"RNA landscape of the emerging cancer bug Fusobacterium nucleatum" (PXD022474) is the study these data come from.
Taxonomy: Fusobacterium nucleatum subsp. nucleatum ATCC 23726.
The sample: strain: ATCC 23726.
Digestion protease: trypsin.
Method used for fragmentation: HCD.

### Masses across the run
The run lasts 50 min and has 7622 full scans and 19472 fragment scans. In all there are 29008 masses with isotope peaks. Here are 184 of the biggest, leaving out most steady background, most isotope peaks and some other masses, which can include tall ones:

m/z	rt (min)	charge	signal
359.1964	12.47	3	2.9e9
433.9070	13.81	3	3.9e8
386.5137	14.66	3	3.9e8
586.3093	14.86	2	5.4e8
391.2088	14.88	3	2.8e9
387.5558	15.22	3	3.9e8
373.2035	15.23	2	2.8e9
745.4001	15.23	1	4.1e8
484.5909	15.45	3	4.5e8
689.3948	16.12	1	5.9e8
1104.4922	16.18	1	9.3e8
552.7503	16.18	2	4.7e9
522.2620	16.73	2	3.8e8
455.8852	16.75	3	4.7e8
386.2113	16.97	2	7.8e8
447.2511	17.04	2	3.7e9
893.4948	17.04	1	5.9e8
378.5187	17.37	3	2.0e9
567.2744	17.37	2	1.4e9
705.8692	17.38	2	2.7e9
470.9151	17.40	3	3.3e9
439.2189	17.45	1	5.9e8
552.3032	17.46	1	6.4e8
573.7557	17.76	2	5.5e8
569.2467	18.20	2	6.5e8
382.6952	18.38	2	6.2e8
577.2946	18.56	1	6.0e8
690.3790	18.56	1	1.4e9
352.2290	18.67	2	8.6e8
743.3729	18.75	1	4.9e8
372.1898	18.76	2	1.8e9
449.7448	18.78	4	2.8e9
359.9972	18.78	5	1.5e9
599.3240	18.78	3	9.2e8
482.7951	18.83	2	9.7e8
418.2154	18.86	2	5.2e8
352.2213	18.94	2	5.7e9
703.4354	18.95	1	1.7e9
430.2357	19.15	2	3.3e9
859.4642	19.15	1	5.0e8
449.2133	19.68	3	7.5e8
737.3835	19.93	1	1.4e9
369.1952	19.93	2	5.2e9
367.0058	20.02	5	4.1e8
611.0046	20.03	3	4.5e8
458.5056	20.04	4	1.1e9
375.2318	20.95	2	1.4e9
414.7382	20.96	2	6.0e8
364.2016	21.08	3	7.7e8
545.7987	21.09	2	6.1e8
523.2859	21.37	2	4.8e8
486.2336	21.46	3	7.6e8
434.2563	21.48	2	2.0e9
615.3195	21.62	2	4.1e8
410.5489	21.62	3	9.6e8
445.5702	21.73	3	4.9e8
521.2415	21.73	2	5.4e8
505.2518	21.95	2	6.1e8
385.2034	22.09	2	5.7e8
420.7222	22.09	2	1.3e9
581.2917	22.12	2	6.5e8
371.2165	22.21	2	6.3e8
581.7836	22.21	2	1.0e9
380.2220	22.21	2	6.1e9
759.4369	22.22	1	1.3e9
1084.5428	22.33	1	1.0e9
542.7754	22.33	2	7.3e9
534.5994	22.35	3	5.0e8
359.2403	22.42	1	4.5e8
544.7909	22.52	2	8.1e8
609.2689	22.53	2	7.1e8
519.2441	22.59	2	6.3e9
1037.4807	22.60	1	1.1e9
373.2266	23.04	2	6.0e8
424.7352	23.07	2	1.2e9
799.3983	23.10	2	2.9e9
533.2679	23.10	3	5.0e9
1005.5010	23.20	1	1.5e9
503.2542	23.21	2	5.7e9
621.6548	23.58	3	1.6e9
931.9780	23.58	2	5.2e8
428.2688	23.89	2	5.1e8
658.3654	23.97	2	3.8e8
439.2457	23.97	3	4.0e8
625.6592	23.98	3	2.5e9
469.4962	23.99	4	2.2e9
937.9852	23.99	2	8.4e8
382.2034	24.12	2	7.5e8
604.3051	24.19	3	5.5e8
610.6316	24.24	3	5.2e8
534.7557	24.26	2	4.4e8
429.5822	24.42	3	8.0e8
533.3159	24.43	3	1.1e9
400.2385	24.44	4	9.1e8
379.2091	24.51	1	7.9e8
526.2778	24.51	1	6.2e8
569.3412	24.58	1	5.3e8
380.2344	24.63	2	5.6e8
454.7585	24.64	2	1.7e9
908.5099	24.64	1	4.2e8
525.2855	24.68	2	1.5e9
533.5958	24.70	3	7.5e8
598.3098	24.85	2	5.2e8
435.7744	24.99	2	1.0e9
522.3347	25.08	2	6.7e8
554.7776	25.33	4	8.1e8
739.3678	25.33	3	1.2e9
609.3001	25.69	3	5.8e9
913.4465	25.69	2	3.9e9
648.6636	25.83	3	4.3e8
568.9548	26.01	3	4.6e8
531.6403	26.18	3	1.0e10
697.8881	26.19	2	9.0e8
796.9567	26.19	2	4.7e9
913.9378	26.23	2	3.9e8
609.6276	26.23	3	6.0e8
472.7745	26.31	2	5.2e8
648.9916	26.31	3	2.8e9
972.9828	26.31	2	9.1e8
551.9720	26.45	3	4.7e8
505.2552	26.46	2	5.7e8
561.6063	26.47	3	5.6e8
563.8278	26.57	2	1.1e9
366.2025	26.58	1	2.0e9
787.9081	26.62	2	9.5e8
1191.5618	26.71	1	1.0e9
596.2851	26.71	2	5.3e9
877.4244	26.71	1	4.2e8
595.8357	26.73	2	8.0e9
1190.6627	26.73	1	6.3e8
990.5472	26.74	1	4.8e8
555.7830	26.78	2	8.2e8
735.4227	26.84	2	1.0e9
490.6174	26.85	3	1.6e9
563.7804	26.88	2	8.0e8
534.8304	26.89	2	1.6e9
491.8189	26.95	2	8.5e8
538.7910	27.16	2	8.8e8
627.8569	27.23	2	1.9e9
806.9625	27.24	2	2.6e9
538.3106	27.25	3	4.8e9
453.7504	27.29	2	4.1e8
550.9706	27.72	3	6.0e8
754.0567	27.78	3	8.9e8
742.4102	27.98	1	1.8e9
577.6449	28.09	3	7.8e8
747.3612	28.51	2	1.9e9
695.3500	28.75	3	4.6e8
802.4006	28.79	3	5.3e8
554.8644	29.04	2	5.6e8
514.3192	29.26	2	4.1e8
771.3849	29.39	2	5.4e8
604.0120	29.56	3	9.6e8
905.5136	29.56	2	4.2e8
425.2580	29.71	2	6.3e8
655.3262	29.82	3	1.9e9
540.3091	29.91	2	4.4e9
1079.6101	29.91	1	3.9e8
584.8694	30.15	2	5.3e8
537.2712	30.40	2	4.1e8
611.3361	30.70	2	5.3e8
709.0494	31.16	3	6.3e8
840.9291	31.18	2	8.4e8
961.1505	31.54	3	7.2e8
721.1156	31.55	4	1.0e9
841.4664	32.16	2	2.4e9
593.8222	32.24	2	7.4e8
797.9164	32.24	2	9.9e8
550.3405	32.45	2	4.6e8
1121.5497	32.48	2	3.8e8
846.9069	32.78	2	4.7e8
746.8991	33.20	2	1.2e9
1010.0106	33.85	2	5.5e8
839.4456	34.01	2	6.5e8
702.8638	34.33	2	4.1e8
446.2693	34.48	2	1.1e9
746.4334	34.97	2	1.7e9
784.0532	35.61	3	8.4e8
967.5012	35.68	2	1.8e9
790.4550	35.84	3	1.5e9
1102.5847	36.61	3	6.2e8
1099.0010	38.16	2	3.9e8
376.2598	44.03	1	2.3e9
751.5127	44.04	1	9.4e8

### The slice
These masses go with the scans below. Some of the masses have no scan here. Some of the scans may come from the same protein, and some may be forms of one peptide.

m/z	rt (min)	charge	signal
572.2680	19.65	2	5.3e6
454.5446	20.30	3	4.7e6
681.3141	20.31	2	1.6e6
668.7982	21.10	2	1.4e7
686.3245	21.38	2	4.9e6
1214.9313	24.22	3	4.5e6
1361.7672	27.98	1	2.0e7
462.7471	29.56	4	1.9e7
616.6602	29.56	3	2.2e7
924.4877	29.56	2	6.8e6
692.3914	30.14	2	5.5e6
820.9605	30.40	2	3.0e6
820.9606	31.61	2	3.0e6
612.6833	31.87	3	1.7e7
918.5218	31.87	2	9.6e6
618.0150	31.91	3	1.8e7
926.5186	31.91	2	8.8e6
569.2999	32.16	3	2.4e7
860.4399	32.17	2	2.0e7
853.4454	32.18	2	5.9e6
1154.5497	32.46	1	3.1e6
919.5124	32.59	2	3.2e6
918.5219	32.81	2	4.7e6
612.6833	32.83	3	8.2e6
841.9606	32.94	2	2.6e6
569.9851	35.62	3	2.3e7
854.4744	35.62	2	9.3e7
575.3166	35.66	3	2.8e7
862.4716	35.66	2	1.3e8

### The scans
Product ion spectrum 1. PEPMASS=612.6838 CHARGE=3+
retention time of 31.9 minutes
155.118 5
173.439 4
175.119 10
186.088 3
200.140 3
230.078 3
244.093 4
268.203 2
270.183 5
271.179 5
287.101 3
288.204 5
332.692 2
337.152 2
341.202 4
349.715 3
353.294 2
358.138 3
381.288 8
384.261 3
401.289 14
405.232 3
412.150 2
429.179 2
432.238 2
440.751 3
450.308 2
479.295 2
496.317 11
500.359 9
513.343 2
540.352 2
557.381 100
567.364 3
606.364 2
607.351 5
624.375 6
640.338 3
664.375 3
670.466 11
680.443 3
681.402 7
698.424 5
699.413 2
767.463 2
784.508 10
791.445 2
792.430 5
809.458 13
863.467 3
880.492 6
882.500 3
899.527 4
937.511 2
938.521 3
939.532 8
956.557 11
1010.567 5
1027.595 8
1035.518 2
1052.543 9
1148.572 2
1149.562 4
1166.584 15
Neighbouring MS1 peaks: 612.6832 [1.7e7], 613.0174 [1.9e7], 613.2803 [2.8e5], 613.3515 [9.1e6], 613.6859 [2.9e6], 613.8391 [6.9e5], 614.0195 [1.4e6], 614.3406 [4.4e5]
Assigned peaks: b1 = 155.118 | y1 = 175.119 | int. QG = 186.088 | int. DN = 230.078 | int. DQ = 244.093 | b2 = 268.203 | int. IGV = 270.183 | y2-17 = 271.179 | int. GDN = 287.101 | y2 = 288.204 | b6-17(2+) = 332.692 | b6(2+) = 341.202 | a3 = 353.294 | int. AGDN = 358.138 | b3 = 381.288 | y3-17 = 384.261 | y3 = 401.289 | b7(2+) = 405.232 | b8-17(2+) = 432.238 | b8(2+) = 440.751 | b4-17 = 479.295 | b4 = 496.317 | y4 = 500.359 | y5-17 = 540.352 | y5 = 557.381 | b5-18 = 606.364 | b5-17 = 607.351 | b5 = 624.375 | b12(2+) = 640.338 | b6-17 = 664.375 | y6 = 670.466 | b6 = 681.402 | y7 = 784.508 | b7-18 = 791.445 | b7-17 = 792.430 | b7 = 809.458 | b8-17 = 863.467 | b8 = 880.492 | y8-17 = 882.500 | y8 = 899.527 | b9 = 937.511 | b9 M+1 = 938.521 | y9-17 = 939.532 | y9 = 956.557 | y10-17 = 1010.567 | y10 = 1027.595 | b10-17 = 1035.518 | b10 = 1052.543 | b11-18 = 1148.572 | b11-17 = 1149.562 | b11 = 1166.584
Assignment: [Delta:H(2)C(2)]-KLLDQGQAGDNIGVLLR, 90%
Source protein: Elongation factor Tu (tuf, Q8R603)

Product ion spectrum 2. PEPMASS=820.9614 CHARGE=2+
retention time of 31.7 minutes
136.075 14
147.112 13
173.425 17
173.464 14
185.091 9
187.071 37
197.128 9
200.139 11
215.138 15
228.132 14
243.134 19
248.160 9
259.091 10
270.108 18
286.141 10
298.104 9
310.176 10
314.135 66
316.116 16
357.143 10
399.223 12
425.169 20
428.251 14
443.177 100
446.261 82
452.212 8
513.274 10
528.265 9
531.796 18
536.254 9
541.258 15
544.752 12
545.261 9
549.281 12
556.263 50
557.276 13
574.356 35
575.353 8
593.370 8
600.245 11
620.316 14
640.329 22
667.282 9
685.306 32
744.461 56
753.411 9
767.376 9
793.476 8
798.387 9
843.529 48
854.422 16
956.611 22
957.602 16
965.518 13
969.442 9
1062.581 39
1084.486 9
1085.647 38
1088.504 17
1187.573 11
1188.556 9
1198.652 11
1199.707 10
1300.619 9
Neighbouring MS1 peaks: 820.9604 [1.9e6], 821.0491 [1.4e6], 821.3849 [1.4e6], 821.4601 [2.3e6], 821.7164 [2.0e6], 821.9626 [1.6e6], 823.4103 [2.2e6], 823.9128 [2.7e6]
Assigned peaks: y1 = 147.112 | b2 = 185.091 | int. GE = 187.071 | int. EI-28 = 215.138 | int. EI = 243.134 | y2 = 248.160 | int. EE = 259.091 | a3 = 286.141 | int. GEE-18 = 298.104 | b3 = 314.135 | int. GEE = 316.116 | int. EIVG = 399.223 | b4-18 = 425.169 | y4-18 = 428.251 | b4 = 443.177 | y4 = 446.261 | a5 = 528.265 | b5 = 556.263 | y5 = 574.356 | b6 = 685.306 | y7 = 744.461 | b7 = 798.387 | y8 = 843.529 | y9 = 956.611 | y10 = 1085.647
Assignment: [Formyl]-VGEEIEIVGIKPTTK, 90%
Source protein: Elongation factor Tu (tuf, Q8R603)

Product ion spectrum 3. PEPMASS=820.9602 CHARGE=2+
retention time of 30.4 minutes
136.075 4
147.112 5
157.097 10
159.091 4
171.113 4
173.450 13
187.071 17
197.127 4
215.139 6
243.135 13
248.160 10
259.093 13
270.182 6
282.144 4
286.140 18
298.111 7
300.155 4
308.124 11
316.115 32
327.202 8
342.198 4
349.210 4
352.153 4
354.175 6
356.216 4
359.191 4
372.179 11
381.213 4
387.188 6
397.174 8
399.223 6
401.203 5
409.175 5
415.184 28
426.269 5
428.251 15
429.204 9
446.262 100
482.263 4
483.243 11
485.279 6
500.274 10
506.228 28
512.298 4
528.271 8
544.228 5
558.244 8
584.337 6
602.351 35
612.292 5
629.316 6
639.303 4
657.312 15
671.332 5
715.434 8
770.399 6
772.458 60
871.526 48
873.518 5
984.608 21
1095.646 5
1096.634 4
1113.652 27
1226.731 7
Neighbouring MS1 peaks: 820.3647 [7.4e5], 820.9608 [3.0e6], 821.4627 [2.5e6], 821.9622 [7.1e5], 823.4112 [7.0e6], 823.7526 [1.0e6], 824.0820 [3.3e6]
The same precursor as scan 2. A modification may sit on another residue here, which would move the fragments between the two sites. The peaks in common include that scan's y1, y2 and y4.
Assigned peaks: y1 = 147.112 | b2 = 157.097 | int. GI = 171.113 | int. GE = 187.071 | int. EI-28 = 215.139 | int. EI = 243.135 | y2 = 248.160 | int. EE = 259.093 | int. IK[Formyl] = 270.182 | int. PTT-18 = 282.144 | b3 = 286.140 | int. PTT = 300.155 | int. GEE = 316.115 | int. GIK[Formyl] = 327.202 | y3 = 349.210 | int. IEI = 356.216 | int. EEI = 372.179 | a4 = 387.188 | b4-18 = 397.174 | int. EIVG = 399.223 | b4 = 415.184 | int. VGIK[Formyl] = 426.269 | y4-18 = 428.251 | y4 = 446.262 | a5 = 500.274 | b5 = 528.271 | y5-18 = 584.337 | y5 = 602.351 | a6 = 629.316 | b6-18 = 639.303 | b6 = 657.312 | y6 = 715.434 | b7 = 770.399 | y7 = 772.458 | y8 = 871.526 | y9 = 984.608 | y10-18 = 1095.646 | y10-17 = 1096.634 | y10 = 1113.652 | y11 = 1226.731
Assignment: VGEEIEIVGIK[Formyl]PTTK, 90%
Source protein: Elongation factor Tu (tuf, Q8R603)

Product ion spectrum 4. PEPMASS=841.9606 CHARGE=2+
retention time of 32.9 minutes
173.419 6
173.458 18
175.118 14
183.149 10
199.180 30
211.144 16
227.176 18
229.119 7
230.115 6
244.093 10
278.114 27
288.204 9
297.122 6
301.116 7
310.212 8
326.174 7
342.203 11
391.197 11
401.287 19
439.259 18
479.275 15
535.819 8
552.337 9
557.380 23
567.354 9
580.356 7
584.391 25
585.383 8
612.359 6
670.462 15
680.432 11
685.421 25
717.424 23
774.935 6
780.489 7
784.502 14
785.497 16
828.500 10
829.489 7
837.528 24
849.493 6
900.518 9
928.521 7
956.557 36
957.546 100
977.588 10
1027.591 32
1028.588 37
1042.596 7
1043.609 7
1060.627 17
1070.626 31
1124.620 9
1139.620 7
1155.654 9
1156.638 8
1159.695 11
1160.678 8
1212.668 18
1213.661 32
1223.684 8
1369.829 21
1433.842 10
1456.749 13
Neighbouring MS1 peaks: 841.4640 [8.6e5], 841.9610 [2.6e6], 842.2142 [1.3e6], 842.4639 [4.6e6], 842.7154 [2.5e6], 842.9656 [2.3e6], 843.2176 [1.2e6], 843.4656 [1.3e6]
Against scan 1, the neutral mass is about 153.12 Da lighter. Shared peaks include scan 1's y1, y2, y3, y5 and y6.
Assigned peaks: y1 = 175.118 | a2 = 199.180 | b2 = 227.176 | int. AGD = 244.093 | y2 = 288.204 | int. DQG = 301.116 | b3 = 342.203 | y3 = 401.287 | y9(2+) = 479.275 | y5 = 557.380 | y6 = 670.462 | y7 = 785.497 | y8 = 900.518 | y9 = 957.546 | y10 = 1028.588 | y11-17 = 1139.620 | y11 = 1156.638 | y12 = 1213.661 | y14 = 1456.749
Assignment: LLDQGQAGDN[Deamidated]IGVLLR, 98%
Source protein: Elongation factor Tu (tuf, Q8R603)

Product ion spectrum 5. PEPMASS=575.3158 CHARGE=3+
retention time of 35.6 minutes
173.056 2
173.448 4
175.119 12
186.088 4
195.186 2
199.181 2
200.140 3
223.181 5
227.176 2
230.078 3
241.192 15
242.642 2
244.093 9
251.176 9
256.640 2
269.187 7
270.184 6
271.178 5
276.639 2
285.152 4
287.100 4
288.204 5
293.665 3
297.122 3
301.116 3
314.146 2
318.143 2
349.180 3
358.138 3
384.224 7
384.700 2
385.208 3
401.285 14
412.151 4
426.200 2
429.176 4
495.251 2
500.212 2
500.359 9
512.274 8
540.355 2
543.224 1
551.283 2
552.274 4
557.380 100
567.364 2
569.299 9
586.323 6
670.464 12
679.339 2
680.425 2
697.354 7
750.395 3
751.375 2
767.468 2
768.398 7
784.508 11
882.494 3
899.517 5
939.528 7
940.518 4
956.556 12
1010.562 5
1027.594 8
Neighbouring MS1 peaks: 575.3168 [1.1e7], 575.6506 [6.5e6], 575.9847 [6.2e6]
Relative to scan 4, the neutral mass is about 41.02 Da heavier. Shared peaks include that scan's y1, y2, y3, y5 and y6.
Assigned peaks: int. GD = 173.056 | y1 = 175.119 | int. QG = 186.088 | int. LL-28 = 199.181 | int. LL = 227.176 | int. DN = 230.078 | a2 = 241.192 | int. DQ = 244.093 | b2-18 = 251.176 | b2 = 269.187 | int. IGV = 270.184 | y2-17 = 271.178 | int. GDN = 287.100 | y2 = 288.204 | int. DQG = 301.116 | int. QGQ = 314.146 | int. AGDN = 358.138 | int. NIGV = 384.224 | y3 = 401.285 | int. DQGQ = 429.176 | b4-17 = 495.251 | y4 = 500.359 | b4 = 512.274 | y5-17 = 540.355 | b5-18 = 551.283 | b5-17 = 552.274 | y5 = 557.380 | b5 = 569.299 | y6 = 670.464 | b6-18 = 679.339 | b6 = 697.354 | b7 = 768.398 | y7 = 784.508 | y9-17 = 939.528 | y9 = 956.556 | y10-17 = 1010.562 | y10 = 1027.594
Assignment: [Acetyl]-LLDQGQAGDNIGVLLR, 55%
Source protein: Elongation factor Tu (tuf, Q8R603), if the peptide is right

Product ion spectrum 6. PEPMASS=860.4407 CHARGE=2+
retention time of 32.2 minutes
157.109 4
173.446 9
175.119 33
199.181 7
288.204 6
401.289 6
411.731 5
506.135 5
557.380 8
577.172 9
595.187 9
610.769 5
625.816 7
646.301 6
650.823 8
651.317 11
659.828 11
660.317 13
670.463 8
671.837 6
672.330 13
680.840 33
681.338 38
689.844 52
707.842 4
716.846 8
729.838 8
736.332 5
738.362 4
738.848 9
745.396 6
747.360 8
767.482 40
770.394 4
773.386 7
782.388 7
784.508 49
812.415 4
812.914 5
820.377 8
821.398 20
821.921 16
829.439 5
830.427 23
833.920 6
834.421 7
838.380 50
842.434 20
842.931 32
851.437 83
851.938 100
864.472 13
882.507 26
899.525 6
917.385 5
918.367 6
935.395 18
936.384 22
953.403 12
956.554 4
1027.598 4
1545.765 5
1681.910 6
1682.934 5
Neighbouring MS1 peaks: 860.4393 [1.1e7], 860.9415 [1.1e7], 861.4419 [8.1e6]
Assigned peaks: no assignments
Assignment: no reliable match

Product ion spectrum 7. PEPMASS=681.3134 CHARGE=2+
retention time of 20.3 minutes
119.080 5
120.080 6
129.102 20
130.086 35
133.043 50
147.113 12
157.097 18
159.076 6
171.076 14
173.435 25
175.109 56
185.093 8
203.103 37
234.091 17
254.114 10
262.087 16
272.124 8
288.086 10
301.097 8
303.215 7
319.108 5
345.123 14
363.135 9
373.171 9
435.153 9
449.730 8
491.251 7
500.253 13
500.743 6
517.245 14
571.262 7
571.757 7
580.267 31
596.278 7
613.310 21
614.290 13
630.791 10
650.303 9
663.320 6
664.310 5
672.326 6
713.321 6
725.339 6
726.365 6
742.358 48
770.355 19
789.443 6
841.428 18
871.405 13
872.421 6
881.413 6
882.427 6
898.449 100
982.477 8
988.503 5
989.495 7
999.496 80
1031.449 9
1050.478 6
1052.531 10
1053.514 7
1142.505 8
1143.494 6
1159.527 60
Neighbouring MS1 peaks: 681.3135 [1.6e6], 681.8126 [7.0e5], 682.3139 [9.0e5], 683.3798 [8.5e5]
Assigned peaks: immonium F = 120.080 | y1-18 = 129.102 | y1-17 = 130.086 | immonium C(cam) = 133.043 | y1 = 147.113 | int. GV = 157.097 | int. TG = 159.076 | a2 = 175.109 | b2-18 = 185.093 | b2 = 203.103 | int. TC[Carbamidomethyl]-28 = 234.091 | int. TC[Carbamidomethyl] = 262.087 | int. C[Carbamidomethyl]TG-18 = 301.097 | y2 = 303.215 | int. C[Carbamidomethyl]TG = 319.108 | b3-18 = 345.123 | b3 = 363.135 | y7(2+) = 449.730 | y8-18(2+) = 491.251 | y8(2+) = 500.253 | y9-18(2+) = 571.262 | y9-17(2+) = 571.757 | y9(2+) = 580.267 | y4 = 613.310 | y10(2+) = 630.791 | y5 = 742.358 | y6 = 841.428 | y7 = 898.449 | y8-17 = 982.477 | y8 = 999.496 | y9-17 = 1142.505 | y9 = 1159.527
Assignment: TTC[Carbamidomethyl]TGVEM[Dioxidation]FRK, 85%
Source protein: Elongation factor Tu (tuf, Q8R603)

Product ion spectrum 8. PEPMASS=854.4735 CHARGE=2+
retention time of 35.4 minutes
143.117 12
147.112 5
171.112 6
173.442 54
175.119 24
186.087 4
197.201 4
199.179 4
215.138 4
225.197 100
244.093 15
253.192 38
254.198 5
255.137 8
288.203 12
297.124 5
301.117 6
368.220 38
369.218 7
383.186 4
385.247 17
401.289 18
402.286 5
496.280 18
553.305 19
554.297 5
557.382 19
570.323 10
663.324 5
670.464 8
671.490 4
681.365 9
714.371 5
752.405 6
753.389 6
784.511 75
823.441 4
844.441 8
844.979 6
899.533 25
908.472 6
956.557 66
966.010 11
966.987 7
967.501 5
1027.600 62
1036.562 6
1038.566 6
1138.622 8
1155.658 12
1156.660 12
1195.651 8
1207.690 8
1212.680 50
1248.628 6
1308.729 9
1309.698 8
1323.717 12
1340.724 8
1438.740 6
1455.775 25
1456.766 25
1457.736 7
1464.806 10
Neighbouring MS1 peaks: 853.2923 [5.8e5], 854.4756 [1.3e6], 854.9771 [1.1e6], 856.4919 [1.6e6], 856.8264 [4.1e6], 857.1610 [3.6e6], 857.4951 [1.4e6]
Against scan 1, this peptide measures about 128.10 Da lighter. The peaks in common include that scan's y2, y3, y5, y6, y7, y8, y9 and y10. Moved by the same mass: that scan's b3 to 253.192 (b2 here), b4 to 368.220 (b3 here), b5 to 496.280 (b4 here), b6 to 553.305 (b5 here), b7 to 681.365 (b6 here).
Assigned peaks: y1 = 175.119 | int. QG = 186.087 | a2 = 225.197 | int. DQ = 244.093 | b2 = 253.192 | y2 = 288.203 | int. DQG = 301.117 | b3 = 368.220 | y3 = 401.289 | b4 = 496.280 | b5 = 553.305 | y5 = 557.382 | y6 = 670.464 | b6 = 681.365 | b7 = 752.405 | y7 = 784.511 | y8 = 899.533 | y9 = 956.557 | y10 = 1027.600 | y11-17 = 1138.622 | y11 = 1155.658 | y11 M+1 = 1156.660 | y12-17 = 1195.651 | y12 = 1212.680 | y13-17 = 1323.717 | y13 = 1340.724 | y14-17 = 1438.740 | y14 = 1455.775
Assignment: [Delta:H(2)C(2)]-LLDQGQAGDNIGVLLR, 85%
Source protein: Elongation factor Tu (tuf, Q8R603)

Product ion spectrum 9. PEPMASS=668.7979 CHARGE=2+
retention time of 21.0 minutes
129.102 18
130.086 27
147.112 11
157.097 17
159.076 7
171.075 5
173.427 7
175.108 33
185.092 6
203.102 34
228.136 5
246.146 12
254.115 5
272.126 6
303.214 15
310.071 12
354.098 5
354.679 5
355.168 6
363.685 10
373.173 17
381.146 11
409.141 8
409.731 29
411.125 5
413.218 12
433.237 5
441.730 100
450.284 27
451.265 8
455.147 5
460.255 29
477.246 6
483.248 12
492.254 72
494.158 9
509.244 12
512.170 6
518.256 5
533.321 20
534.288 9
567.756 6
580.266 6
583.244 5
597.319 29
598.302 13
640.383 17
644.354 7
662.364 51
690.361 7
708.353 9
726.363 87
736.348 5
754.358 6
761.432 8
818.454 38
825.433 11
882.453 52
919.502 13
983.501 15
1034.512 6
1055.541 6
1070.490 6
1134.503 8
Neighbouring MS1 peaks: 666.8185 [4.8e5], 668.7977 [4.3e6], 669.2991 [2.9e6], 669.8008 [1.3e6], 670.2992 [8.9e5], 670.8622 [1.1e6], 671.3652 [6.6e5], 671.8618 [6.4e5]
Compared with scan 7, this peptide measures about 25.03 Da lighter. Recurring here: that scan's b2, y1 and y2. Shifted by that mass, divided by the ion's charge: scan 7's y9 to 1134.503, y9(2+) to 567.756.
Assigned peaks: y1-18 = 129.102 | y1-17 = 130.086 | y1 = 147.112 | int. GV = 157.097 | int. TG = 159.076 | a2 = 175.108 | b2-18 = 185.092 | b2 = 203.102 | y2 = 303.214 | int. C[Trioxidation]TG = 310.071 | b3 = 354.098 | y5-18(2+) = 354.679 | y5-17(2+) = 355.168 | y5(2+) = 363.685 | int. C[Trioxidation]TGV = 409.141 | y7-64(2+) = 409.731 | y6(2+) = 413.218 | y7(2+) = 441.730 | y3 = 450.284 | b4 = 455.147 | y8-64(2+) = 460.255 | y8-18(2+) = 483.248 | y8(2+) = 492.254 | b5-18 = 494.158 | b5 = 512.170 | y4-64 = 533.321 | y9(2+) = 567.756 | y4 = 597.319 | y5-64 = 662.364 | y5-18 = 708.353 | y5 = 726.363 | y6-64 = 761.432 | y7-64 = 818.454 | y6 = 825.433 | y7 = 882.453 | y8-64 = 919.502 | y8 = 983.501 | y9-64 = 1070.490 | y9 = 1134.503
Assignment: TTC[Trioxidation]TGVEM[Oxidation]FRK, 90%
Source protein: Elongation factor Tu (tuf, Q8R603)

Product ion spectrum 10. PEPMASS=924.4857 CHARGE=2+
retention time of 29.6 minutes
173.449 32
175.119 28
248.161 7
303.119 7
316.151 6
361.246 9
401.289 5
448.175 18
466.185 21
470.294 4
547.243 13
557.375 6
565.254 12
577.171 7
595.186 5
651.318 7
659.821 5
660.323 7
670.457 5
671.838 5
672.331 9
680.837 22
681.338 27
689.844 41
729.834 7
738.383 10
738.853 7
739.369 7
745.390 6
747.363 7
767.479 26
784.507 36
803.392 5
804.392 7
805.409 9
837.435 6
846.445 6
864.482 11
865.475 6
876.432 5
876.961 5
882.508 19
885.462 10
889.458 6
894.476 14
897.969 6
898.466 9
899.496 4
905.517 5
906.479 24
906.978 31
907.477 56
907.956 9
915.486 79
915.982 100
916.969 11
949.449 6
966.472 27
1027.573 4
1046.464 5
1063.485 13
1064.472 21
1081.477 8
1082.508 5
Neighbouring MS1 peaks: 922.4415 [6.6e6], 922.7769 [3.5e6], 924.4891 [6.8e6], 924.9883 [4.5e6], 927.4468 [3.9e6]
Assigned peaks: no assignments
Assignment: no peptide assigned

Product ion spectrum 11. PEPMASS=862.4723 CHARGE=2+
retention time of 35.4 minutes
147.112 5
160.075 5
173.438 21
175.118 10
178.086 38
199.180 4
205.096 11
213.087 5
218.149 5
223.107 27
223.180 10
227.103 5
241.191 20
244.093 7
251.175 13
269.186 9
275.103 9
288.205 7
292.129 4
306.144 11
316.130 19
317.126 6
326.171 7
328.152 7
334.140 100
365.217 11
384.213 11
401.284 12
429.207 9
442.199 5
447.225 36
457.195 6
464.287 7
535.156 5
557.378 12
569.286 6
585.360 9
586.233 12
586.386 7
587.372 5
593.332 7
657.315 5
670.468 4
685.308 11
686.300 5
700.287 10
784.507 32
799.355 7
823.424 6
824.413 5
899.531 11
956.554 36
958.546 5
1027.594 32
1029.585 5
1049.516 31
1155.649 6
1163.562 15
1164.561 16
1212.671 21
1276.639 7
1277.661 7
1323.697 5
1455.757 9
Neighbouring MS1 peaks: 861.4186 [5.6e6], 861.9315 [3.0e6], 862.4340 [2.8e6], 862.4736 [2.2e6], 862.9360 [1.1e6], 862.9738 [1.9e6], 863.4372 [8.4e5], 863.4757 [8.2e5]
Compared with scan 8, the neutral mass is about 16.00 Da heavier. Recurring here: scan 8's y6, y7, y8, y9, y10, y11, y12 and y14. Shifted by that mass: that scan's b2 to 269.186, b3 to 384.213.
Assigned peaks: y1 = 175.118 | a2 = 241.191 | int. AGD = 244.093 | b2-18 = 251.175 | b2 = 269.186 | y2 = 288.205 | b3 = 384.213 | y3 = 401.284 | y5 = 557.378 | y6 = 670.468 | y7 = 784.507 | y8 = 899.531 | y9 = 956.554 | y10 = 1027.594 | y11 = 1155.649 | y12 = 1212.671 | y13-17 = 1323.697 | y14 = 1455.757
Assignment: [Acetyl]-LLDQGQAGDNIGVLLR, 85%
Source protein: Elongation factor Tu (tuf, Q8R603)

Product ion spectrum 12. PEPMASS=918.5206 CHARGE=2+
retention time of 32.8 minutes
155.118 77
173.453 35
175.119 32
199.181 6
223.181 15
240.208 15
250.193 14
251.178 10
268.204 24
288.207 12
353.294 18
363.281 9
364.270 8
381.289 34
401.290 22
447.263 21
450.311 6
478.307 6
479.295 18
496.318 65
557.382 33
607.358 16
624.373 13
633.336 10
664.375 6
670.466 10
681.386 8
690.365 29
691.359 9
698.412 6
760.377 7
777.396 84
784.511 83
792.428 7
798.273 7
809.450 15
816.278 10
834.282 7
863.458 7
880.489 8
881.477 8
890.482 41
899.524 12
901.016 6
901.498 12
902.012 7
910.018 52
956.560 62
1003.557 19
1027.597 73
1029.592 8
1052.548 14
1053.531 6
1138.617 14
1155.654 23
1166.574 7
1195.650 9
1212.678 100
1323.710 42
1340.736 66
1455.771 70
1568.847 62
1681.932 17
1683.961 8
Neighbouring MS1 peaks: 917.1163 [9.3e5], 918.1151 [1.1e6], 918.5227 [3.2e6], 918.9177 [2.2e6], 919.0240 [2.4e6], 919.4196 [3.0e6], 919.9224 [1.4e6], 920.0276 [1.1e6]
The same neutral mass as scan 1, in a different charge state. Shared peaks include that scan's y1, y2, y3, y5, y6, y7, y9 and y10.
Assigned peaks: b1 = 155.118 | y1 = 175.119 | a2 = 240.208 | b2-18 = 250.193 | b2-17 = 251.178 | b2 = 268.204 | y2 = 288.207 | a3 = 353.294 | b3-18 = 363.281 | b3 = 381.289 | y3 = 401.290 | b4-18 = 478.307 | b4-17 = 479.295 | b4 = 496.318 | y5 = 557.382 | b5-17 = 607.358 | b5 = 624.373 | b6-17 = 664.375 | y6 = 670.466 | y7 = 784.511 | b7-17 = 792.428 | b7 = 809.450 | b8-17 = 863.458 | b8 = 880.489 | prec-17(2+) = 910.018 | y9 = 956.560 | y10 = 1027.597 | b10 = 1052.548 | y11-17 = 1138.617 | y11 = 1155.654 | b11 = 1166.574 | y12-17 = 1195.650 | y12 = 1212.678 | y13-17 = 1323.710 | y13 = 1340.736 | y14 = 1455.771 | y15 = 1568.847 | y16 = 1681.932
Assignment: [Delta:H(2)C(2)]-KLLDQGQAGDNIGVLLR, 90%
Source protein: Elongation factor Tu (tuf, Q8R603)

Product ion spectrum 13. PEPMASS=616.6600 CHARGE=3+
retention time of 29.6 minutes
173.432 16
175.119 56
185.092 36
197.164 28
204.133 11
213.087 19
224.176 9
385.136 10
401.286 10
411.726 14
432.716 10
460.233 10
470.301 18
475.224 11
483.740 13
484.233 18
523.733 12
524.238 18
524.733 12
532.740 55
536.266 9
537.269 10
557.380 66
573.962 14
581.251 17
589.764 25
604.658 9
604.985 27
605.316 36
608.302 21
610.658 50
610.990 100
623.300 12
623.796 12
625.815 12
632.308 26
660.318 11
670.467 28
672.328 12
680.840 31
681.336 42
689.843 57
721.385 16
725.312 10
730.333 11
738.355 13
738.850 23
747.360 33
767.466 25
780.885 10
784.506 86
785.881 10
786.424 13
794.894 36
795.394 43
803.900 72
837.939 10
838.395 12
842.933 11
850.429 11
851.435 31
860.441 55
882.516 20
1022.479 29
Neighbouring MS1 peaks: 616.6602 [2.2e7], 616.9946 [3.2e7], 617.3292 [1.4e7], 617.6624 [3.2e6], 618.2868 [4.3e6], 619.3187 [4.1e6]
Assigned peaks: no assignments
Assignment: none found

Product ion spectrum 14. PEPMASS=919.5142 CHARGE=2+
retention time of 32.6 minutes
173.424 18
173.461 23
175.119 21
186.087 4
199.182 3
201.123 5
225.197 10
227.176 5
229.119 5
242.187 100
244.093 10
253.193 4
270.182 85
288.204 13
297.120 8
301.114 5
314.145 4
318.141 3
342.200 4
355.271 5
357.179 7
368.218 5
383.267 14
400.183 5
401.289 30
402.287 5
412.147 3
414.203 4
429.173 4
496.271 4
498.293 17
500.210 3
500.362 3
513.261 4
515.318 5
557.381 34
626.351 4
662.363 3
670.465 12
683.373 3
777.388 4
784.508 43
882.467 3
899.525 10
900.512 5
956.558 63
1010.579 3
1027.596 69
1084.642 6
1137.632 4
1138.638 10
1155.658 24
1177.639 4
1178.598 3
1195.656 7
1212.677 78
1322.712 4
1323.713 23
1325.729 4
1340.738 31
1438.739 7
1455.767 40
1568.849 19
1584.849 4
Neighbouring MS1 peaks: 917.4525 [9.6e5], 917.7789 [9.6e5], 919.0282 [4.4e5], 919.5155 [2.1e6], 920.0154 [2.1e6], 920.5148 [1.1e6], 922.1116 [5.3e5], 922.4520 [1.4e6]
Relative to scan 1, the neutral mass is about 1.98 Da heavier. The peaks in common include that scan's y3, y4, y5, y6, y7, y8, y9 and y10. Shifted by that mass: that scan's b2 to 270.182, b3 to 383.267, b4 to 498.293, b5 to 626.351, b6 to 683.373.
Assigned peaks: y1 = 175.119 | int. QG = 186.087 | int. LL-28 = 199.182 | int. LD-28 = 201.123 | int. LL = 227.176 | int. LD = 229.119 | a2 = 242.187 | int. DQ = 244.093 | b2 = 270.182 | y2 = 288.204 | int. DQG = 301.114 | int. QGQ = 314.145 | a3 = 355.271 | int. LDQ = 357.179 | b3 = 383.267 | int. GDNI = 400.183 | y3 = 401.289 | int. LDQG = 414.203 | int. DQGQ = 429.173 | b4 = 498.293 | y4 = 500.362 | y5 = 557.381 | b5 = 626.351 | y13-17(2+) = 662.363 | y6 = 670.465 | b6 = 683.373 | y7 = 784.508 | b8 = 882.467 | y8 = 899.525 | y9 = 956.558 | y10-17 = 1010.579 | y10 = 1027.596 | y11-18 = 1137.632 | y11-17 = 1138.638 | y11 = 1155.658 | y12-17 = 1195.656 | y12 = 1212.677 | y13-18 = 1322.712 | y13-17 = 1323.713 | y13 = 1340.738 | y14-17 = 1438.739 | y14 = 1455.767 | y15 = 1568.849
Assignment: K[Formyl]LLDQGQAGDNIGVLLR, 90%
Source protein: Elongation factor Tu (tuf, Q8R603)

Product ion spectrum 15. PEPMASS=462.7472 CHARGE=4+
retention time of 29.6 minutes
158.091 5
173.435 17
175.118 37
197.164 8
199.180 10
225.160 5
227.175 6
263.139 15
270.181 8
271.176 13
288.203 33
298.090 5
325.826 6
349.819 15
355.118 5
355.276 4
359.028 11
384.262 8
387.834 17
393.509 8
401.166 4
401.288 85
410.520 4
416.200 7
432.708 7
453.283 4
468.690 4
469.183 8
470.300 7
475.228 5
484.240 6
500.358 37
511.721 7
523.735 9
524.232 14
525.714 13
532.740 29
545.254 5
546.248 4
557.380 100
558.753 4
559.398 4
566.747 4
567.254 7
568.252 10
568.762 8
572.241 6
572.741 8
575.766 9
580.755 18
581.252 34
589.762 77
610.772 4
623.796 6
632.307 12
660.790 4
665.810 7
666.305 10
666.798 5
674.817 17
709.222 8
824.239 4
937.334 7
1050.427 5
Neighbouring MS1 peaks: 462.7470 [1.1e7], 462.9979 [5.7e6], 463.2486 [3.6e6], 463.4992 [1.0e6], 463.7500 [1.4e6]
Relative to scan 14, this peptide measures about 9.95 Da heavier. Shared peaks include scan 14's y1, y2, y3, y4 and y5.
Assigned peaks: y1-17 = 158.091 | y1 = 175.118 | int. LL-28 = 199.180 | b2-17 = 225.160 | int. LL = 227.175 | int. IGV = 270.181 | y2-17 = 271.176 | y2 = 288.203 | b3 = 355.276 | y3-17 = 384.262 | y3 = 401.288 | b4 = 470.300 | y4 = 500.358 | b10-18(2+) = 523.735 | b10-17(2+) = 524.232 | b10(2+) = 532.740 | y5 = 557.380 | b11-18(2+) = 580.755 | b11-17(2+) = 581.252 | b11(2+) = 589.762 | b13-18(2+) = 665.810 | b13-17(2+) = 666.305 | b13(2+) = 674.817
Assignment: KLLDQGQAGDNIGVLLR and a calcium ion in place of two protons (+37.947 Da), position not fixed by the fragments, 90%
Source protein: Elongation factor Tu (tuf, Q8R603)

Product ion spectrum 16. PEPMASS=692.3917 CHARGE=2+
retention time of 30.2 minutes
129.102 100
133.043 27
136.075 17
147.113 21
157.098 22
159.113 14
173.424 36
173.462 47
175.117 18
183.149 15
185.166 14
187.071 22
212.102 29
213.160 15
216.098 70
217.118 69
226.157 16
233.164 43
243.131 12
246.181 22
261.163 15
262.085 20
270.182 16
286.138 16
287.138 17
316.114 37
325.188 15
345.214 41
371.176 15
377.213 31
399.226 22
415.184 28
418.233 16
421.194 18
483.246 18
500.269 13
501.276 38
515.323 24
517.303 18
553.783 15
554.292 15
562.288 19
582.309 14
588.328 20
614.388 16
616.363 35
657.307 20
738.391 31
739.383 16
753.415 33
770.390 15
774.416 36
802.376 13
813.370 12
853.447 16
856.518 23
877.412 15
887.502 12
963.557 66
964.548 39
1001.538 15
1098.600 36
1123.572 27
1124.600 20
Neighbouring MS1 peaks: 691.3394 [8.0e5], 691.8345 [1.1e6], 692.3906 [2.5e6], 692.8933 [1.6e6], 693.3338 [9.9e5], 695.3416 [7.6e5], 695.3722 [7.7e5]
Against scan 3, the neutral mass is about 257.14 Da lighter. Recurring here: scan 3's b2, b3, b4, b6 and b7. Shifted by that mass: scan 3's y5 to 345.214 (y3 here), y7 to 515.323 (y5 here), y8 to 614.388 (y6 here), y10 to 856.518 (y8 here).
Assigned peaks: a2 = 129.102 | b2 = 157.098 | y2 = 217.118 | int. IVG = 270.182 | b3 = 286.138 | int. GEE = 316.114 | y3 = 345.214 | int. EIVG = 399.226 | b4 = 415.184 | y5 = 515.323 | y6 = 614.388 | b6 = 657.307 | b7 = 770.390 | y8 = 856.518
Assignment: VGEEIEIVGIKPT, 99%
Source protein: Elongation factor Tu (tuf, Q8R603)

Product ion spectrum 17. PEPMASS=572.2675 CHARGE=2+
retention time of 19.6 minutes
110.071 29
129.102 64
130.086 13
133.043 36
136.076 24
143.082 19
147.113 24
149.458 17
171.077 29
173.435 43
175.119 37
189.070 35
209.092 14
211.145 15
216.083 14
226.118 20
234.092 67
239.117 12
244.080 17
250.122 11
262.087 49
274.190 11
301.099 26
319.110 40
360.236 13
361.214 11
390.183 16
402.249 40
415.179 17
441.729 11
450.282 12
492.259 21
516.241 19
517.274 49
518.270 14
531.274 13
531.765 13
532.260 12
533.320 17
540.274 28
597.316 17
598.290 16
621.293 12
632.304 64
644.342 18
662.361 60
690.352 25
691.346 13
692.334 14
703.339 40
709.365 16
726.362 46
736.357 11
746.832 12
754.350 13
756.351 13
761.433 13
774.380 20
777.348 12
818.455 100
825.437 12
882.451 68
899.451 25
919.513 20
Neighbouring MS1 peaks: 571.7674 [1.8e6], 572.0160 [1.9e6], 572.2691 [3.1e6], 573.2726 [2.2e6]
Relative to scan 9, this peptide measures about 193.06 Da lighter. The peaks in common include scan 9's y1, y3, y4, y5, y6, y7, y7(2+) and y8(2+). Shifted by that mass: scan 9's b4 to 262.087 (b2 here), b5 to 319.110 (b3 here).
Assigned peaks: y1-18 = 129.102 | y1-17 = 130.086 | a1 = 133.043 | y1 = 147.113 | a2 = 234.092 | b2-18 = 244.080 | b2 = 262.087 | b3-18 = 301.099 | b3 = 319.110 | y7(2+) = 441.729 | y3 = 450.282 | y8(2+) = 492.259 | y4-64 = 533.320 | y4 = 597.316 | y5-64 = 662.361 | y5 = 726.362 | y6-64 = 761.433 | y7-64 = 818.455 | y6 = 825.437 | y7 = 882.451
Assignment: C[Carbamidomethyl]TGVEM[Oxidation]FRK, 99%
Source protein: Elongation factor Tu (tuf, Q8R603)

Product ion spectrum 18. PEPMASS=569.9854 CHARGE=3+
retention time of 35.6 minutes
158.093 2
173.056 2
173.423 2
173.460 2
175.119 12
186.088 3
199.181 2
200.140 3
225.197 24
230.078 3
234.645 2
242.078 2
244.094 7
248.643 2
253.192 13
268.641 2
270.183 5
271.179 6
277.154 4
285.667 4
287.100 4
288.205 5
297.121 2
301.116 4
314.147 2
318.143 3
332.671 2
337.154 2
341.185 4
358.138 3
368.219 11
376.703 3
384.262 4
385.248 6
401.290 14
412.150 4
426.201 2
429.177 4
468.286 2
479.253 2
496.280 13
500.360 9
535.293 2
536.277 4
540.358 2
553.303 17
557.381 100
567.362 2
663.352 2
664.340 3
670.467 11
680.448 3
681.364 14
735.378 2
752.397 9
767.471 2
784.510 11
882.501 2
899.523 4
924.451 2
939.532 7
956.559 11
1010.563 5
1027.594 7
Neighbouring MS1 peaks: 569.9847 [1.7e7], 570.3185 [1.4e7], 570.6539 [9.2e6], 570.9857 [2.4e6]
The same neutral mass as scan 8, at another charge and at about the same time. The peaks in common include that scan's y1, y2, y3, y5, y6, y7, y9 and y10.
Assigned peaks: y1-17 = 158.093 | int. GD = 173.056 | y1 = 175.119 | int. QG = 186.088 | a2 = 225.197 | int. DN = 230.078 | int. DQ = 244.094 | b2 = 253.192 | int. IGV = 270.183 | y2-17 = 271.179 | int. GDN = 287.100 | y2 = 288.205 | int. DQG = 301.116 | int. QGQ = 314.147 | int. AGDN = 358.138 | b3 = 368.219 | y3-17 = 384.262 | y3 = 401.290 | int. DQGQ = 429.177 | a4 = 468.286 | b4-17 = 479.253 | b4 = 496.280 | y4 = 500.360 | b5-18 = 535.293 | b5-17 = 536.277 | y5-17 = 540.358 | b5 = 553.303 | y5 = 557.381 | b6-18 = 663.352 | b6-17 = 664.340 | y6 = 670.467 | b6 = 681.364 | b7-17 = 735.378 | b7 = 752.397 | y7 = 784.510 | y8-17 = 882.501 | b9 = 924.451 | y9-17 = 939.532 | y9 = 956.559 | y10-17 = 1010.563 | y10 = 1027.594
Assignment: [Delta:H(2)C(2)]-LLDQGQAGDNIGVLLR, 70%
Source protein: Elongation factor Tu (tuf, Q8R603), if the peptide is right

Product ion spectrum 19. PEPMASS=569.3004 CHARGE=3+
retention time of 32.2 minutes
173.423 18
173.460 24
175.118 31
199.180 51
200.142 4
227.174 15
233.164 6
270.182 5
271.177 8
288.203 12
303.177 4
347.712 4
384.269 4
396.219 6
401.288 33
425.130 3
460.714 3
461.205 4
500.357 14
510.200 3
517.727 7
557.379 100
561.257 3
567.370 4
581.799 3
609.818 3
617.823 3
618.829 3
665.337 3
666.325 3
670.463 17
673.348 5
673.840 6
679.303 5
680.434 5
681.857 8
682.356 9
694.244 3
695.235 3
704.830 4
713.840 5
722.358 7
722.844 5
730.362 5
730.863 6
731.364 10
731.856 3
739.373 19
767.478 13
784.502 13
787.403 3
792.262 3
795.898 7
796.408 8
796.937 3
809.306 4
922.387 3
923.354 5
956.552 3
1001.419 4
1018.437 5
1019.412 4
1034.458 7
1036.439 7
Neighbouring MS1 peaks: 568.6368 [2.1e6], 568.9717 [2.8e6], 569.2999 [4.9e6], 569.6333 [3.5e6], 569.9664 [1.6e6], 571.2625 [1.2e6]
Against scan 8, this peptide measures about 2.05 Da lighter. The peaks in common include scan 8's y1, y2, y3, y5, y6, y7 and y9. Shifted by that mass: that scan's b6 to 679.303.
Assigned peaks: y1 = 175.118 | a2 = 199.180 | b2 = 227.174 | int. IGV = 270.182 | y2-17 = 271.177 | y2 = 288.203 | y3 = 401.288 | y4 = 500.357 | y5 = 557.379 | y6 = 670.463 | b6 = 679.303 | y14-18(2+) = 731.364 | y14-17(2+) = 731.856 | y7-17 = 767.478 | y7 = 784.502 | b9 = 922.387 | y9 = 956.552 | b10-17 = 1019.412 | b10 = 1036.439
Assignment: LLDQGQAGDNIGVLLR with an aluminium ion in place of three protons (+23.958 Da); the site is not settled, 90%
Source protein: Elongation factor Tu (tuf, Q8R603)

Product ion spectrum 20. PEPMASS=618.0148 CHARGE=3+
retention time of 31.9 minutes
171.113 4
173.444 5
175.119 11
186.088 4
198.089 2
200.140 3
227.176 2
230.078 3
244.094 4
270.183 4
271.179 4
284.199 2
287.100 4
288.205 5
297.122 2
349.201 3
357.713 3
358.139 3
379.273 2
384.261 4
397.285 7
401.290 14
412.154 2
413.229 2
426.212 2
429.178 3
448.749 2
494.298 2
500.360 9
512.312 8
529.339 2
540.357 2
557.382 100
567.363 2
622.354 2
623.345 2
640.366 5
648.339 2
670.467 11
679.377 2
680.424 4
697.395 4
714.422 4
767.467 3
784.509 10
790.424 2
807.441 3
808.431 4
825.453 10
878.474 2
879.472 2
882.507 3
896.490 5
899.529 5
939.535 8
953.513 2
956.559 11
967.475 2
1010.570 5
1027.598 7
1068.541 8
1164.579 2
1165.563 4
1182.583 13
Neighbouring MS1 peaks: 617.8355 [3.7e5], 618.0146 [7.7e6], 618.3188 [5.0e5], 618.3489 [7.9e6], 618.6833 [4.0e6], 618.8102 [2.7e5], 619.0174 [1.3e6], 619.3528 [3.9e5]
Compared with scan 11, this peptide measures about 128.09 Da heavier. Recurring here: scan 11's y1, y2, y3, y5, y6, y7, y9 and y10. Shifted by that mass: scan 11's b2 to 397.285 (b3 here), b3 to 512.312 (b4 here).
Assigned peaks: b1 = 171.113 | y1 = 175.119 | int. QG = 186.088 | int. LL = 227.176 | int. DN = 230.078 | int. DQ = 244.094 | int. IGV = 270.183 | y2-17 = 271.179 | b2 = 284.199 | int. GDN = 287.100 | y2 = 288.205 | b6(2+) = 349.201 | int. AGDN = 358.139 | b3-18 = 379.273 | y3-17 = 384.261 | b3 = 397.285 | y3 = 401.290 | b7(2+) = 413.229 | int. DQGQ = 429.178 | b8(2+) = 448.749 | b4-18 = 494.298 | y4 = 500.360 | b4 = 512.312 | y5-17 = 540.357 | y5 = 557.382 | b5-17 = 623.345 | b5 = 640.366 | b12(2+) = 648.339 | y6 = 670.467 | b6-18 = 679.377 | b6 = 697.395 | y7 = 784.509 | b7-18 = 807.441 | b7-17 = 808.431 | b7 = 825.453 | b8-18 = 878.474 | b8-17 = 879.472 | y8-17 = 882.507 | b8 = 896.490 | y9-17 = 939.535 | b9 = 953.513 | y9 = 956.559 | y10-17 = 1010.570 | y10 = 1027.598 | b10 = 1068.541 | b11-18 = 1164.579 | b11-17 = 1165.563 | b11 = 1182.583
Assignment: [Acetyl]-KLLDQGQAGDNIGVLLR, 90%
Source protein: Elongation factor Tu (tuf, Q8R603)

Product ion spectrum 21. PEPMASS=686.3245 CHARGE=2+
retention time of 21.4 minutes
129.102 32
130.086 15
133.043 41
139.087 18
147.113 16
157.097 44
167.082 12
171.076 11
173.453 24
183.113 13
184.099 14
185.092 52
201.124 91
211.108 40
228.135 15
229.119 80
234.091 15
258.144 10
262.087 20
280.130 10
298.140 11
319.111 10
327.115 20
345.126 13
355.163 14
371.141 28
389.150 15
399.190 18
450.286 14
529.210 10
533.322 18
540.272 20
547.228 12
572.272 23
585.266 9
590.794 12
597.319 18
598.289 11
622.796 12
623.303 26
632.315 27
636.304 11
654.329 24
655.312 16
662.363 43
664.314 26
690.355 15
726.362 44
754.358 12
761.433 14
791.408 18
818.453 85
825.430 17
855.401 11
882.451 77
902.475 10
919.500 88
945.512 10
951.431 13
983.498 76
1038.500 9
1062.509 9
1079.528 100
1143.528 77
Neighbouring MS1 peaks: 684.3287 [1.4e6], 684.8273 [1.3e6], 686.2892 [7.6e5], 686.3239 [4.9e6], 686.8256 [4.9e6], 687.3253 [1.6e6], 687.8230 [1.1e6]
Relative to scan 9, the neutral mass is about 35.05 Da heavier. Shared peaks include scan 9's y1, y3, y4, y5, y6, y7 and y8. Shifted by that mass: that scan's b3 to 389.150, b5 to 547.228.
Assigned peaks: y1-18 = 129.102 | y1-17 = 130.086 | immonium C(cam) = 133.043 | y1 = 147.113 | a2 = 201.124 | b2-18 = 211.108 | b2 = 229.119 | int. TGV = 258.144 | b3-18 = 371.141 | b3 = 389.150 | y3 = 450.286 | b5-18 = 529.210 | y4-64 = 533.322 | y9-64(2+) = 540.272 | b5 = 547.228 | y9(2+) = 572.272 | y10-64(2+) = 590.794 | y4 = 597.319 | y10(2+) = 622.796 | prec-64(2+) = 654.329 | y5-64 = 662.363 | y5 = 726.362 | y6-64 = 761.433 | y7-64 = 818.453 | y6 = 825.430 | y7 = 882.451 | y8-64 = 919.500 | y8 = 983.498 | y9-64 = 1079.528 | y9 = 1143.528
Assignment: [Delta:H(2)C(2)]-TTC[Carbamidomethyl]TGVEM[Oxidation]FRK, 90%
Source protein: Elongation factor Tu (tuf, Q8R603)

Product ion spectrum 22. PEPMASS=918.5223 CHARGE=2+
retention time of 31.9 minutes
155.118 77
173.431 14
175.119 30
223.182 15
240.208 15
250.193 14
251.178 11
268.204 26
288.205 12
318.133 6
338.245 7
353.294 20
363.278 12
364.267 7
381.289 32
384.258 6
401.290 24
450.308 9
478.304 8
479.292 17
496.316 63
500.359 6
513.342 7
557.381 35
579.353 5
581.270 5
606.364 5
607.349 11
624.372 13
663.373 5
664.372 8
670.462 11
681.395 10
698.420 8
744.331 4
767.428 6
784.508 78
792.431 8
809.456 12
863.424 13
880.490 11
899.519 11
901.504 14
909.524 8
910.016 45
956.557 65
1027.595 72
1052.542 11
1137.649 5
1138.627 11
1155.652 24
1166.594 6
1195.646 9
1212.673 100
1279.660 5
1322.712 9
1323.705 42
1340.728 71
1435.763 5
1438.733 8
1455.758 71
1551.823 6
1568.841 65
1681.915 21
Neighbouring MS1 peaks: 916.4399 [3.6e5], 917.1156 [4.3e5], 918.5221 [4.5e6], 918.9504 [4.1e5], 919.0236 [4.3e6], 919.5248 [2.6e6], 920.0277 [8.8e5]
The same neutral mass as scan 1, in a different charge state and at about the same time. Recurring here: that scan's y2, y3, y4, y5, y6, y7, y9 and y10.
Assigned peaks: b1 = 155.118 | y1 = 175.119 | a2 = 240.208 | b2-18 = 250.193 | b2-17 = 251.178 | b2 = 268.204 | y2 = 288.205 | a3 = 353.294 | b3-18 = 363.278 | b3 = 381.289 | y3-17 = 384.258 | y3 = 401.290 | b4-18 = 478.304 | b4-17 = 479.292 | b4 = 496.316 | y4 = 500.359 | y5 = 557.381 | b5-18 = 606.364 | b5-17 = 607.349 | b5 = 624.372 | b6-17 = 664.372 | y6 = 670.462 | b6 = 681.395 | y7 = 784.508 | b7-17 = 792.431 | b7 = 809.456 | b8 = 880.490 | prec-18(2+) = 909.524 | prec-17(2+) = 910.016 | y9 = 956.557 | y10 = 1027.595 | b10 = 1052.542 | y11-18 = 1137.649 | y11-17 = 1138.627 | y11 = 1155.652 | b11 = 1166.594 | y12-17 = 1195.646 | y12 = 1212.673 | b12 = 1279.660 | y13-18 = 1322.712 | y13-17 = 1323.705 | y13 = 1340.728 | b14 = 1435.763 | y14-17 = 1438.733 | y14 = 1455.758 | y15-17 = 1551.823 | y15 = 1568.841 | y16 = 1681.915
Assignment: [Delta:H(2)C(2)]-KLLDQGQAGDNIGVLLR, 90%
Source protein: Elongation factor Tu (tuf, Q8R603)

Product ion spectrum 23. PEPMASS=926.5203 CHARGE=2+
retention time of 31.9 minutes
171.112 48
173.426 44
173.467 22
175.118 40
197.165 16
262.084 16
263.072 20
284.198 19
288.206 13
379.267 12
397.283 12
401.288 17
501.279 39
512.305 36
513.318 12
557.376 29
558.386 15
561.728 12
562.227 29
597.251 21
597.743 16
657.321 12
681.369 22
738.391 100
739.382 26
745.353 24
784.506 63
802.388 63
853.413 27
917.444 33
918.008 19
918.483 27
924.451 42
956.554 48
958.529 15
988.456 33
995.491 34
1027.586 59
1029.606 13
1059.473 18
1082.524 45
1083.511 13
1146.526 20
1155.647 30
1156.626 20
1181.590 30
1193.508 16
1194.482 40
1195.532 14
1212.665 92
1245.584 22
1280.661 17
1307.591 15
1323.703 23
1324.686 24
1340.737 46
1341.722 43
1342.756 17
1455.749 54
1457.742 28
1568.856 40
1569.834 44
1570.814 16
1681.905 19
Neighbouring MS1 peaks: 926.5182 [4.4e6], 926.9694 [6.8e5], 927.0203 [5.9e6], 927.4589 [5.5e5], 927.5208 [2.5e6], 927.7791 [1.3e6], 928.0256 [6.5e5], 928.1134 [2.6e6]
The same neutral mass as scan 20, in a different charge state and at about the same time. Recurring here: scan 20's b4, y1, y2, y3, y5, y7, y9 and y10.
Assigned peaks: b1 = 171.112 | y1 = 175.118 | b2 = 284.198 | y2 = 288.206 | b3-18 = 379.267 | b3 = 397.283 | y3 = 401.288 | b4 = 512.305 | y5 = 557.376 | y7 = 784.506 | prec-17(2+) = 918.008 | y9 = 956.554 | y10 = 1027.586 | y11 = 1155.647 | y12 = 1212.665 | y13-17 = 1323.703 | y13 = 1340.737 | y14 = 1455.749 | y15 = 1568.856 | y16 = 1681.905
Assignment: [Acetyl]-KLLDQGQAGDNIGVLLR, 90%
Source protein: Elongation factor Tu (tuf, Q8R603)

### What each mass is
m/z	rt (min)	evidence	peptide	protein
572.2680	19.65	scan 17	C[Carbamidomethyl]TGVEM[Oxidation]FRK	tuf
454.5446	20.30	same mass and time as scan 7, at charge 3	TTC[Carbamidomethyl]TGVEM[Dioxidation]FRK	tuf
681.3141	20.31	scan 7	TTC[Carbamidomethyl]TGVEM[Dioxidation]FRK	tuf
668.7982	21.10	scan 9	TTC[Trioxidation]TGVEM[Oxidation]FRK	tuf
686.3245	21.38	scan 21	[Delta:H(2)C(2)]-TTC[Carbamidomethyl]TGVEM[Oxidation]FRK	tuf
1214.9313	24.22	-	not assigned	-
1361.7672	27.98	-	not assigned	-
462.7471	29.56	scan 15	KLLDQGQAGDNIGVLLR, carrying a calcium ion in place of two protons (+37.947 Da) at an undetermined site	tuf
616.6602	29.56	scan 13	not assigned	-
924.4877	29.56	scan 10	not assigned	-
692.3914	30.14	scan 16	VGEEIEIVGIKPT	tuf
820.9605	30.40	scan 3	VGEEIEIVGIK[Formyl]PTTK	tuf
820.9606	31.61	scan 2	[Formyl]-VGEEIEIVGIKPTTK	tuf
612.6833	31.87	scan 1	[Delta:H(2)C(2)]-KLLDQGQAGDNIGVLLR	tuf
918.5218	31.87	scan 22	[Delta:H(2)C(2)]-KLLDQGQAGDNIGVLLR	tuf
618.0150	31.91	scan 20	[Acetyl]-KLLDQGQAGDNIGVLLR	tuf
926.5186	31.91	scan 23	[Acetyl]-KLLDQGQAGDNIGVLLR	tuf
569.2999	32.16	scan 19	LLDQGQAGDNIGVLLR and an aluminium ion in place of three protons (+23.958 Da), position not fixed by the fragments	tuf
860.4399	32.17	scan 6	not assigned	-
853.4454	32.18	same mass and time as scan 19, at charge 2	LLDQGQAGDNIGVLLR and an aluminium ion in place of three protons (+23.958 Da), position not fixed by the fragments	tuf
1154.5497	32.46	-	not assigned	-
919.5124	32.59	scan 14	K[Formyl]LLDQGQAGDNIGVLLR	tuf
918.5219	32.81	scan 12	[Delta:H(2)C(2)]-KLLDQGQAGDNIGVLLR	tuf
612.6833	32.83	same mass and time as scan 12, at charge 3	[Delta:H(2)C(2)]-KLLDQGQAGDNIGVLLR	tuf
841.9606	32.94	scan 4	LLDQGQAGDN[Deamidated]IGVLLR	tuf
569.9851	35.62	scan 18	[Delta:H(2)C(2)]-LLDQGQAGDNIGVLLR (uncertain)	tuf, if the peptide is right
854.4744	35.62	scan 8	[Delta:H(2)C(2)]-LLDQGQAGDNIGVLLR	tuf
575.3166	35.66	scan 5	[Acetyl]-LLDQGQAGDNIGVLLR (uncertain)	tuf, if the peptide is right
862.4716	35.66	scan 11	[Acetyl]-LLDQGQAGDNIGVLLR	tuf

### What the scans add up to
- Scans 1, 2, 3, 4, 7, 8, 9, 11, 12, 14, 15, 16, 17, 19, 20, 21, 22 and 23: 6 peptides of Elongation factor Tu (tuf, Q8R603). These scans cover residues 239-280 of its 394 residues. Scans 5 and 18 may belong here too.